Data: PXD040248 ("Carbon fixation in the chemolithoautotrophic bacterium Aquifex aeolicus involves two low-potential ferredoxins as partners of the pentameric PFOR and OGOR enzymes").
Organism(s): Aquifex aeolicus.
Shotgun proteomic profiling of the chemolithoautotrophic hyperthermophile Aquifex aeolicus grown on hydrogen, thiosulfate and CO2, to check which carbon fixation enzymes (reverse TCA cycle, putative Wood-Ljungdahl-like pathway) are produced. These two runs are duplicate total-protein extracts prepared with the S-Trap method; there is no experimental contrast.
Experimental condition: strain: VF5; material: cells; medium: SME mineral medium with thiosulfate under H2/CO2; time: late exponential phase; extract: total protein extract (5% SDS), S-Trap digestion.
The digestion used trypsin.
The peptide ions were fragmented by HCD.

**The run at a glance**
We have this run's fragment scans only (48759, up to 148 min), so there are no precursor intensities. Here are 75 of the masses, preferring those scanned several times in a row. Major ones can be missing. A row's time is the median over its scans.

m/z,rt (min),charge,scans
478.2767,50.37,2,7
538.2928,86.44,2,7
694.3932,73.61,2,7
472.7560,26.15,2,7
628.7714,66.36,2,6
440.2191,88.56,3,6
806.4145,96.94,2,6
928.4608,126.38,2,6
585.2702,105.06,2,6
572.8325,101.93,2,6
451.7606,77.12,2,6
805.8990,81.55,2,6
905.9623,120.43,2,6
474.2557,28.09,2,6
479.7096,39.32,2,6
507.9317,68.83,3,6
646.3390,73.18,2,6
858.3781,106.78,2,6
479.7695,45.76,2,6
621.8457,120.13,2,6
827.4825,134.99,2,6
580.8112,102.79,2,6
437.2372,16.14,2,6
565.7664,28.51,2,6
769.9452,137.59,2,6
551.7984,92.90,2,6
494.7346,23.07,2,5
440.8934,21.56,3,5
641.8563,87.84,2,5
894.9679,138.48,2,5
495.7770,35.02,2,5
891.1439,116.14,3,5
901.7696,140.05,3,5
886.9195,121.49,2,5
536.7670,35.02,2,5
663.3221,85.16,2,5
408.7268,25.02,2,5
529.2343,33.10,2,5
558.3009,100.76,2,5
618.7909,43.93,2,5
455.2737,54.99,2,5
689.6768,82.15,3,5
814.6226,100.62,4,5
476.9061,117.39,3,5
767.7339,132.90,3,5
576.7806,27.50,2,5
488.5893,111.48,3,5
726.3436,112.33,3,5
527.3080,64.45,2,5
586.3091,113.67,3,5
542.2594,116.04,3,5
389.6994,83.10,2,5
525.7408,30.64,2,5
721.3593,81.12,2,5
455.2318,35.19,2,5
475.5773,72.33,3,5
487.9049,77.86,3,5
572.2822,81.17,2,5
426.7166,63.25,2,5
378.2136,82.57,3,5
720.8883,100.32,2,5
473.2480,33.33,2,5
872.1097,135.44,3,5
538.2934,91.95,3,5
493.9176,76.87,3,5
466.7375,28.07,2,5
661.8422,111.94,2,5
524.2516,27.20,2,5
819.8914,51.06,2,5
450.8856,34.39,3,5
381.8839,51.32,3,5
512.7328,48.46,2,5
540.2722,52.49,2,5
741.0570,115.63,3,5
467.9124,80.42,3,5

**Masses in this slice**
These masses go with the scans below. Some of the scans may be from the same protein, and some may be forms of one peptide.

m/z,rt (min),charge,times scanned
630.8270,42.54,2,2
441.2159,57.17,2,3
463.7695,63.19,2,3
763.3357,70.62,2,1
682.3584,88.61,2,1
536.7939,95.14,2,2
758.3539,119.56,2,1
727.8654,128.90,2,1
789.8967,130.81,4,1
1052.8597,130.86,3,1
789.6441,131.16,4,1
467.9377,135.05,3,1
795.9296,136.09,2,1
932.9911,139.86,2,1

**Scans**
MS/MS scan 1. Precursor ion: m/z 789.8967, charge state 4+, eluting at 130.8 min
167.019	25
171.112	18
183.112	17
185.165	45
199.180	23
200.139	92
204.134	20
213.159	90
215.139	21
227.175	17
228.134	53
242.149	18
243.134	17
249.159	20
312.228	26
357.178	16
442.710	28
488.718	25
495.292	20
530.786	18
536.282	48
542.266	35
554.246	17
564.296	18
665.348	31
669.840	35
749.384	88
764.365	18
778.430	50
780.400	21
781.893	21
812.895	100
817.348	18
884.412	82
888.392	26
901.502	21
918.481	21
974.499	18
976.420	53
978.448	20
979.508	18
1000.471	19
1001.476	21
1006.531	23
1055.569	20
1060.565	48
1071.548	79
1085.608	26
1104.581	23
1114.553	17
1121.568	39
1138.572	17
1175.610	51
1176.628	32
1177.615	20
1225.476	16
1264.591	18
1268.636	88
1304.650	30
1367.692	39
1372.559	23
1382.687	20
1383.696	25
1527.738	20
Hits:
- NLEAIVYHLSYVEPPETEPPTHYESLK with an M+1 precursor [0.60]
Interpreted peaks: a2+ at 200.139 | b2+ at 228.134 | b3+ at 357.178 | y9++ at 536.282 | y14+++ at 542.266 | int. PPETE at 554.246 | y13++ at 764.365 | y14++ at 812.895 | y8+ at 974.499 | y9+ at 1071.548 | y13+ at 1527.738

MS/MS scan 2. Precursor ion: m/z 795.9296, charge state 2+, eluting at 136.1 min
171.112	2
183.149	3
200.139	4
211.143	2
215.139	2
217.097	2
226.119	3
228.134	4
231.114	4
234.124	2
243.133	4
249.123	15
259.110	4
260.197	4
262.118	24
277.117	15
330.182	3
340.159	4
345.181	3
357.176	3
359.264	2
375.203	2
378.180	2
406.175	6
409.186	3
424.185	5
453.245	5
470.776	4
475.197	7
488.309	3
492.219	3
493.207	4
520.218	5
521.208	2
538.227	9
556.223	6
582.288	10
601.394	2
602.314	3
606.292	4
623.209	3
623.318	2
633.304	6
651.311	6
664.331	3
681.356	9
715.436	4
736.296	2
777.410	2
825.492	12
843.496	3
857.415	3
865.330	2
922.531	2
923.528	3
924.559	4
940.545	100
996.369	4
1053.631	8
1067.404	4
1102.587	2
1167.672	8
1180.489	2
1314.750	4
Hits:
- EFFNIPQNLEVLK [0.99]
Interpreted peaks: int. IP-CO at 183.149 | int. NI-CO at 200.139 | int. IP at 211.143 | int. LE-CO at 215.139 | int. PQ at 226.119 | int. NI at 228.134 | int. FN-CO at 234.124 | int. LE at 243.133 | a2+ at 249.123 | b2-H2O+ at 259.110 | y2+ at 260.197 | int. FN at 262.118 | b2+ at 277.117 | int. PQN at 340.159 | int. NLE at 357.176 | y3+ at 359.264 | int. FNI at 375.203 | b3-H2O+ at 406.175 | int. FFN at 409.186 | b3+ at 424.185 | int. NIPQ at 453.245 | y8++ at 470.776 | y4+ at 488.309 | b4-H2O+ at 520.218 | b4-NH3+ at 521.208 | b4+ at 538.227 | int. PQNLE at 582.288 | y5+ at 601.394 | a5+ at 623.318 | b5-H2O+ at 633.304 | b5+ at 651.311 | int. PQNLEV at 681.356 | y6+ at 715.436 | y7-H2O+ at 825.492 | y7+ at 843.496 | y8-H2O+ at 922.531 | y8-NH3+ at 923.528 | y8+ at 940.545 | y9+ at 1053.631 | y10+ at 1167.672 | y11+ at 1314.750

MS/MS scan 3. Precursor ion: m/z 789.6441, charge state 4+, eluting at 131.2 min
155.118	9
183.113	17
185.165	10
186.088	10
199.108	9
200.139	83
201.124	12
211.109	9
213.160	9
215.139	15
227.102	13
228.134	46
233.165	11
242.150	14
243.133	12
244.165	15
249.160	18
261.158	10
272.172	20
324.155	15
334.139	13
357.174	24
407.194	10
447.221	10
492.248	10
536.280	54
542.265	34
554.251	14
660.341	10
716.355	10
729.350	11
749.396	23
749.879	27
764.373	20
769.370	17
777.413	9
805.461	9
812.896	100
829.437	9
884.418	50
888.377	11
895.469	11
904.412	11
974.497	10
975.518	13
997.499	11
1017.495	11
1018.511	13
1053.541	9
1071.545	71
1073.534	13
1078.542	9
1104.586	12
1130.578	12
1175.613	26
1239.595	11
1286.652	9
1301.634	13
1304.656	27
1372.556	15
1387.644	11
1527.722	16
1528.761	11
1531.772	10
Hits:
- NLEAIVYHLSYVEPPETEPPTHYESLK [0.90]
Interpreted peaks: int. LS-H2O at 183.113 | int. IV-CO at 185.165 | int. PT at 199.108 | a2+ at 200.139 | int. LS at 201.124 | b2-NH3+ at 211.109 | int. IV at 213.160 | int. LE-CO at 215.139 | int. EP at 227.102 | b2+ at 228.134 | int. LE at 243.133 | int. EPP at 324.155 | b3+ at 357.174 | y9++ at 536.280 | y14+++ at 542.265 | y13++ at 764.373 | y14++ at 812.896 | y8+ at 974.497 | y9-H2O+ at 1053.541 | y9+ at 1071.545 | b11-NH3+ at 1286.652 | y11+ at 1301.634 | y13+ at 1527.722 | b13+ at 1531.772

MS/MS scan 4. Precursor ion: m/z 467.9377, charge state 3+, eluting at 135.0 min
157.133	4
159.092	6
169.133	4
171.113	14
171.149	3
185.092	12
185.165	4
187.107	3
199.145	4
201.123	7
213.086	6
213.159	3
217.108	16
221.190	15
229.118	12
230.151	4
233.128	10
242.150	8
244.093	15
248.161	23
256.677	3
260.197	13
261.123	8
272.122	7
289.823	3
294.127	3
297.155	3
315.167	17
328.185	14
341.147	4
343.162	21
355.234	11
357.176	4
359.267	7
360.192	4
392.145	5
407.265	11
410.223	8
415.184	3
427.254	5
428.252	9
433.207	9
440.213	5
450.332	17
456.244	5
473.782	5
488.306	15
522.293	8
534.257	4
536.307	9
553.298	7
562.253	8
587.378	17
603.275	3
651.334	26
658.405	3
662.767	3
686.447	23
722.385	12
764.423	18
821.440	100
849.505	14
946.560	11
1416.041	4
Hits:
- AGDVIPYVVEVLK [0.99]
Interpreted peaks: b3+ at 244.093 | y2+ at 260.197 | int. GDV at 272.122 | a4+ at 315.167 | int. DVI at 328.185 | b4+ at 343.162 | y3+ at 359.267 | int. PYV at 360.192 | int. VVEV at 427.254 | a5+ at 428.252 | b5+ at 456.244 | y8++ at 473.782 | y4+ at 488.306 | b6+ at 553.298 | y5+ at 587.378 | y6+ at 686.447 | y7+ at 849.505 | y8+ at 946.560

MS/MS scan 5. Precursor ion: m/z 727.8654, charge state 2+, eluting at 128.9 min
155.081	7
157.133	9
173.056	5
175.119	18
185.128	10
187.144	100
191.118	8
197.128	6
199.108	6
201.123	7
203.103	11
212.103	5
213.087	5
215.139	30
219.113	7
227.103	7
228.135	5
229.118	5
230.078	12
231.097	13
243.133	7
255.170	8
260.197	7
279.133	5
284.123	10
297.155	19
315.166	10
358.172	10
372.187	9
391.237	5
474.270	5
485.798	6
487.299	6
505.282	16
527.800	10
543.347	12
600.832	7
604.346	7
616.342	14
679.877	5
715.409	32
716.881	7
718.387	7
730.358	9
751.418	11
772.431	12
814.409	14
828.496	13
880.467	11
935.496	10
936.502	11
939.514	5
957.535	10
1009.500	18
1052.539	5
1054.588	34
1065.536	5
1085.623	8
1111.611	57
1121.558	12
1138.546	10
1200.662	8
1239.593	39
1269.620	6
Hits:
- TITEEEFVNMIK with an M+1 precursor [0.99]
Interpreted peaks: a2+ at 187.144 | b2-H2O+ at 197.128 | b2+ at 215.139 | y2+ at 260.197 | y3+ at 391.237 | y4+ at 505.282 | y5+ at 604.346 | y6+ at 751.418 | y7+ at 880.467 | y8+ at 1009.500 | y9+ at 1138.546 | y10+ at 1239.593

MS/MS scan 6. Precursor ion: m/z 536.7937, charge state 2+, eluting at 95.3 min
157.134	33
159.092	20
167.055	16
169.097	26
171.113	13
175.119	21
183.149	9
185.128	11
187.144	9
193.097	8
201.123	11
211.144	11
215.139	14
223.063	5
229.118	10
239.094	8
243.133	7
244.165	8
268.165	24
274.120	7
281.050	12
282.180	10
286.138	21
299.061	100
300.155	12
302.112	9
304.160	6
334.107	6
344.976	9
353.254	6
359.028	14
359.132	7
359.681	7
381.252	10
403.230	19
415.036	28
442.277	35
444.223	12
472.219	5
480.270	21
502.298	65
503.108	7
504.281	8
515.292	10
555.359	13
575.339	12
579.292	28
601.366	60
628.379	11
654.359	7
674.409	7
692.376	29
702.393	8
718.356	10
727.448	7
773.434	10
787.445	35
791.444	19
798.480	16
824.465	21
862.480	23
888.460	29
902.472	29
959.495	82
Hits:
- IGDWVVVER [0.99]
Interpreted peaks: Imm-W at 159.092 | b2+ at 171.113 | y1+ at 175.119 | b3+ at 286.138 | y2+ at 304.160 | int. GDW at 359.132 | y3+ at 403.230 | a4+ at 444.223 | b4+ at 472.219 | y4+ at 502.298 | y5+ at 601.366 | y6+ at 787.445 | y7+ at 902.472 | y8+ at 959.495
Likely co-fragmented peptide: AIDAM(ox)IPIGR/2 at m/z 536.79, with b2+ at 185.128 | b3+ at 300.155 | y4+ at 442.277 | y5+ at 555.359 | y6+ at 702.393 | y7+ at 773.434 | y8+ at 888.460

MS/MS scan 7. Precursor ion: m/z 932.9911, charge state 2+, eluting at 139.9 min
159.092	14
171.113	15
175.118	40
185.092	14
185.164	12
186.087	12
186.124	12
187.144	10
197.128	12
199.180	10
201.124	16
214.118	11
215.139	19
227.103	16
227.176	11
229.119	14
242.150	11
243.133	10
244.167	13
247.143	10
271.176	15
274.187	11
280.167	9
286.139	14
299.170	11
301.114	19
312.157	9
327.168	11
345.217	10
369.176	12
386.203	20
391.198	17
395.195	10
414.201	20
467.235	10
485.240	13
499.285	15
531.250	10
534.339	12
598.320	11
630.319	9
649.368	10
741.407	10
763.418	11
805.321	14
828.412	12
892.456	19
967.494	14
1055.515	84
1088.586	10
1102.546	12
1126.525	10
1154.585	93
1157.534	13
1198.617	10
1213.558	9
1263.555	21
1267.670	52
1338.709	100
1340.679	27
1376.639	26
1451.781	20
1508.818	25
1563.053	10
Hits:
- LDGAGIALVYENDLFVR [0.99]
Interpreted peaks: int. GI at 171.113 | y1+ at 175.118 | int. GAG at 186.087 | a2+ at 201.124 | b2+ at 229.119 | int. AGI at 242.150 | int. FV at 247.143 | y2+ at 274.187 | b3+ at 286.139 | int. GAGI at 299.170 | int. DGAG at 301.114 | a5+ at 386.203 | b5+ at 414.201 | y4+ at 534.339 | b7+ at 598.320 | y5+ at 649.368 | y6+ at 763.418 | y7+ at 892.456 | y8+ at 1055.515 | y9+ at 1154.585 | b12-H2O+ at 1198.617 | y10+ at 1267.670 | y11+ at 1338.709 | y12+ at 1451.781 | y13+ at 1508.818

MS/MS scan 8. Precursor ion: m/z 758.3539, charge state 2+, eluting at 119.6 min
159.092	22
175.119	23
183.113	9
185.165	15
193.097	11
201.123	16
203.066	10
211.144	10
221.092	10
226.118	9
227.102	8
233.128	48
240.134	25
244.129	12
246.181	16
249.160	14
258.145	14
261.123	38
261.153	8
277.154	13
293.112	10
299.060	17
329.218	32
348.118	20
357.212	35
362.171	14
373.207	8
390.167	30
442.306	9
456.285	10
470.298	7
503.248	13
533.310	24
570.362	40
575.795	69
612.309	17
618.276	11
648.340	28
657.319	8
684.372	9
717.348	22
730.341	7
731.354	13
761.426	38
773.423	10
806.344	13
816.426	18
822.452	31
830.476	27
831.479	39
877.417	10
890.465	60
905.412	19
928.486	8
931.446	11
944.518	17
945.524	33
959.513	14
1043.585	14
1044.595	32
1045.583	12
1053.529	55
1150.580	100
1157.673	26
Hits:
- DSYPYEIDGMVVK [0.99]
Interpreted peaks: b2+ at 203.066 | y2+ at 246.181 | b3-H2O+ at 348.118 | int. PYE at 390.167 | int. PYEI at 503.248 | y5+ at 533.310 | y10++ at 575.795 | int. PYEID at 618.276 | y6+ at 648.340 | y11++ at 657.319 | y7+ at 761.426 | y8+ at 890.465 | y9+ at 1053.529 | y10+ at 1150.580
Likely co-fragmented peptide: LSGVIVNPYPLVNK/2 at m/z 756.94, with b2+ at 201.123 | b3+ at 258.145 | b4+ at 357.212 | b5+ at 470.298 | y5+ at 570.362 | y7+ at 830.476 | y8+ at 944.518 | y9+ at 1043.585

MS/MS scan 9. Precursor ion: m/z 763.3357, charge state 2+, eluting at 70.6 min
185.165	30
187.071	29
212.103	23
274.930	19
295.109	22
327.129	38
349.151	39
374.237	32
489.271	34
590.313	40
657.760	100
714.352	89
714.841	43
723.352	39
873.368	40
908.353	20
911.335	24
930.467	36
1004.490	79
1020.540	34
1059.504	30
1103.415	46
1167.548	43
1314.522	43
Hits:
- GDGEYGEDITN(deam)NLK [0.85]
Interpreted peaks: y3+ at 374.237 | y4+ at 489.271 | y5+ at 590.313 | y9+ at 1004.490 | y10+ at 1167.548

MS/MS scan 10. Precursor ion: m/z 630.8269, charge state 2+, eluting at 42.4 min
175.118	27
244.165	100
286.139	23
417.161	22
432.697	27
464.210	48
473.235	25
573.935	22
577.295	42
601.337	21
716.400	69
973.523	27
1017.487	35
Hits:
- TGEEKPVEFPK [0.90]
Interpreted peaks: y2+ at 244.165 | b4+ at 417.161 | int. PVEF at 473.235 | y5-H2O+ at 601.337 | y6+ at 716.400 | y8+ at 973.523 | b9+ at 1017.487

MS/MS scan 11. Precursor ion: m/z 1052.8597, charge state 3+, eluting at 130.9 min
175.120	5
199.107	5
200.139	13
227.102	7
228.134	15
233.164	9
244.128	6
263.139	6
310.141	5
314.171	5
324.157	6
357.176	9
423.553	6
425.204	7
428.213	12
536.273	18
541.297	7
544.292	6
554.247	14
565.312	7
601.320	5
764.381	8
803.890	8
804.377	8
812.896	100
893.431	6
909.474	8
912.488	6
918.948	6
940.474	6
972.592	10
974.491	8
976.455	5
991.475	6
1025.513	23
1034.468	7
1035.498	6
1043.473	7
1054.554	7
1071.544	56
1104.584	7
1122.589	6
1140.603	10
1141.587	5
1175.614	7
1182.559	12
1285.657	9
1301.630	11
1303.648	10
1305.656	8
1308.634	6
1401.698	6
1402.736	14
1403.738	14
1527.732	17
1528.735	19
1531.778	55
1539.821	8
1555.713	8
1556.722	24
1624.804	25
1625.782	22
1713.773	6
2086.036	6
Hits:
- NLEAIVYHLSYVEPPETEPPTHYESLK with an M+1 precursor [0.99]
Interpreted peaks: int. PT at 199.107 | a2+ at 200.139 | int. EP at 227.102 | b2+ at 228.134 | int. VY at 263.139 | int. LEA at 314.171 | int. EPP at 324.157 | b3+ at 357.176 | int. PPET at 425.204 | b4+ at 428.213 | y9++ at 536.273 | b5+ at 541.297 | int. PPETE at 554.247 | y14-H2O++ at 803.890 | y14-NH3++ at 804.377 | y14++ at 812.896 | y8+ at 974.491 | y9+ at 1071.544 | b10-H2O+ at 1122.589 | b10+ at 1140.603 | b11-H2O+ at 1285.657 | y11+ at 1301.630 | b12+ at 1402.736 | b12+ isotope at 1403.738 | y13+ at 1527.732 | y13+ isotope at 1528.735 | b13+ at 1531.778

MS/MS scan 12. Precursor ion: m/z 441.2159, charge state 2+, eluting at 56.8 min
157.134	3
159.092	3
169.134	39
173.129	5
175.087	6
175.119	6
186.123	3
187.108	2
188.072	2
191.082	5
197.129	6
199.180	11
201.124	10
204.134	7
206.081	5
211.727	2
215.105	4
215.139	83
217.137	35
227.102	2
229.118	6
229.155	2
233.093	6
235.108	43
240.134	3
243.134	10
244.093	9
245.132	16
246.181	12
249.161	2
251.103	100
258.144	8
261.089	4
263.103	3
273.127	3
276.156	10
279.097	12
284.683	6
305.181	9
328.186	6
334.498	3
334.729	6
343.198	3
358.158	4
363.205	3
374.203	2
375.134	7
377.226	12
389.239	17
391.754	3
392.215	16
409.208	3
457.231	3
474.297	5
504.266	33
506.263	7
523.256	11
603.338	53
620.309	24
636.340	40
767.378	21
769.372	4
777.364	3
Hits:
- DYVDLEK [0.90]
Interpreted peaks: a2+ at 251.103 | y2-H2O+ at 258.144 | b2-H2O+ at 261.089 | y2+ at 276.156 | b2+ at 279.097 | int. VDL at 328.186 | int. DLE at 358.158 | y3+ at 389.239 | int. VDLE at 457.231 | y4+ at 504.266 | y5+ at 603.338

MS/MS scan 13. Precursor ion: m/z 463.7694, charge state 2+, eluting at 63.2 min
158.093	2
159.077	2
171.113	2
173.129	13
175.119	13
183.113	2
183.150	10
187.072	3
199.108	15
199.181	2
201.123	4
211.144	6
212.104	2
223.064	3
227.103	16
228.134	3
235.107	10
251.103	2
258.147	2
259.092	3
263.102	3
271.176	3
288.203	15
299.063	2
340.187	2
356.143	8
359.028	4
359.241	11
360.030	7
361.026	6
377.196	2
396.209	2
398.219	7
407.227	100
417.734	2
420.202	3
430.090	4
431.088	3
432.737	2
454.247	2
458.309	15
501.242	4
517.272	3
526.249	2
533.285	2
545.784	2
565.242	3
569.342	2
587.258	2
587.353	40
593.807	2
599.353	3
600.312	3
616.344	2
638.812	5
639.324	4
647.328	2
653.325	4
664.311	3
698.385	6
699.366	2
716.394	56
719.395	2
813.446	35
Hits:
- LPEEVAIR [0.99]
Interpreted peaks: y1-NH3+ at 158.093 | int. VA at 171.113 | y1+ at 175.119 | a2+ at 183.150 | int. PE-CO at 199.108 | b2+ at 211.144 | int. PE at 227.103 | int. EE at 259.092 | y2-NH3+ at 271.176 | y2+ at 288.203 | b3+ at 340.187 | int. PEE at 356.143 | y3+ at 359.241 | y7-H2O++ at 398.219 | y7++ at 407.227 | y4+ at 458.309 | int. PEEVA at 526.249 | y5-H2O+ at 569.342 | y5+ at 587.353 | y6-H2O+ at 698.385 | y6-NH3+ at 699.366 | y6+ at 716.394 | y7+ at 813.446

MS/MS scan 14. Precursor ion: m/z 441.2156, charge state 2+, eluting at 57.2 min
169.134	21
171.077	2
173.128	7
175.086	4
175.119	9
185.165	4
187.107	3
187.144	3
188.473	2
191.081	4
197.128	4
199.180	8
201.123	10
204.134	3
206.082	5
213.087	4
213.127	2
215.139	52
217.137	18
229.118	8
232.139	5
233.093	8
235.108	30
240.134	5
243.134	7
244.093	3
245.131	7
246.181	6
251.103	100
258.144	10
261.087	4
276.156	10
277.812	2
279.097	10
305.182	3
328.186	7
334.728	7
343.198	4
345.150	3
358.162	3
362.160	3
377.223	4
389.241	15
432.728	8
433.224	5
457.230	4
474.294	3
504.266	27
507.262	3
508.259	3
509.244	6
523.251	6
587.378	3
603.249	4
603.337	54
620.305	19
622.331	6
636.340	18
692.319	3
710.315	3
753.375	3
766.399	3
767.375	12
The same precursor as scan 12 and at about the same time. Shared peaks include that scan's b2+, y2+, y3+, y4+ and y5+.
Hits:
- DYVDLEK [0.99]
Interpreted peaks: a2+ at 251.103 | y2-H2O+ at 258.144 | b2-H2O+ at 261.087 | y2+ at 276.156 | b2+ at 279.097 | int. VDL at 328.186 | int. DLE at 358.162 | y3+ at 389.241 | int. VDLE at 457.230 | y4+ at 504.266 | y5+ at 603.337 | y6+ at 766.399

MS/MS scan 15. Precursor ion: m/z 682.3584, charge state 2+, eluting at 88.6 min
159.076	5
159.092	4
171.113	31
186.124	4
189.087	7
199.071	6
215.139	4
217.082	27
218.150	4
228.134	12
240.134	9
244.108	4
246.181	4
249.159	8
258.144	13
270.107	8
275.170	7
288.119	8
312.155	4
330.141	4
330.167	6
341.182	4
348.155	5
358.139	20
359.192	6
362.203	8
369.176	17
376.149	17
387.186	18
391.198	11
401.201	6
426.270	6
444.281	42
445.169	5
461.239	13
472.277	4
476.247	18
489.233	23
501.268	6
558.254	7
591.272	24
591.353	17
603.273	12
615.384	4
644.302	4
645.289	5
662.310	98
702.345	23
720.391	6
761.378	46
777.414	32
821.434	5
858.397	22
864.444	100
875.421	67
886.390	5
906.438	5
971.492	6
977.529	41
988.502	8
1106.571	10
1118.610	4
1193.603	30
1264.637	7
Hits:
- VASEISGEFPTVK [0.99]
Interpreted peaks: b2+ at 171.113 | b3-H2O+ at 240.134 | y2+ at 246.181 | b3+ at 258.144 | int. ASE-H2O at 270.107 | int. ASE at 288.119 | int. SEI-H2O at 312.155 | int. SEI at 330.167 | a4+ at 359.192 | b4-H2O+ at 369.176 | b4+ at 387.186 | int. ASEI at 401.201 | y4-H2O+ at 426.270 | y4+ at 444.281 | y5+ at 591.353 | y6+ at 720.391 | y7+ at 777.414 | y8+ at 864.444 | y9+ at 977.529 | y10+ at 1106.571 | y11+ at 1193.603 | y12+ at 1264.637

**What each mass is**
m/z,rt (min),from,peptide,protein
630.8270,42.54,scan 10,TGEEKPVEFPK,ligA
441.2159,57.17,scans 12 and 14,DYVDLEK,ligA
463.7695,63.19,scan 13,LPEEVAIR,ligA
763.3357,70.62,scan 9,GDGEYGEDITN(deam)NLK,ligA
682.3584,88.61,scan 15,VASEISGEFPTVK,ligA
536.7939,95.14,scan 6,IGDWVVVER,ligA
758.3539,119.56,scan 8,DSYPYEIDGMVVK,ligA
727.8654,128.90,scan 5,TITEEEFVNMIK with an M+1 precursor,ligA
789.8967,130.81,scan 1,NLEAIVYHLSYVEPPETEPPTHYESLK with an M+1 precursor (uncertain),"ligA, if the peptide is right"
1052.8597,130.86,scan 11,NLEAIVYHLSYVEPPETEPPTHYESLK with an M+1 precursor,ligA
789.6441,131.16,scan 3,NLEAIVYHLSYVEPPETEPPTHYESLK,ligA
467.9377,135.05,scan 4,AGDVIPYVVEVLK,ligA
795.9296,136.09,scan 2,EFFNIPQNLEVLK,ligA
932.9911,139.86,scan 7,LDGAGIALVYENDLFVR,ligA

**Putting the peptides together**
- Scans 2, 3, 4, 5, 6, 7, 8, 9, 10, 11, 12, 13, 14 and 15: 12 peptides of DNA ligase (ligA, O66880). These scans cover residues 90-102, 143-159, 164-177, 247-273, 308-320, 401-422, 426-436, 448-455, 591-603 and 686-704 of its 720 residues. Scan 1 may belong here too.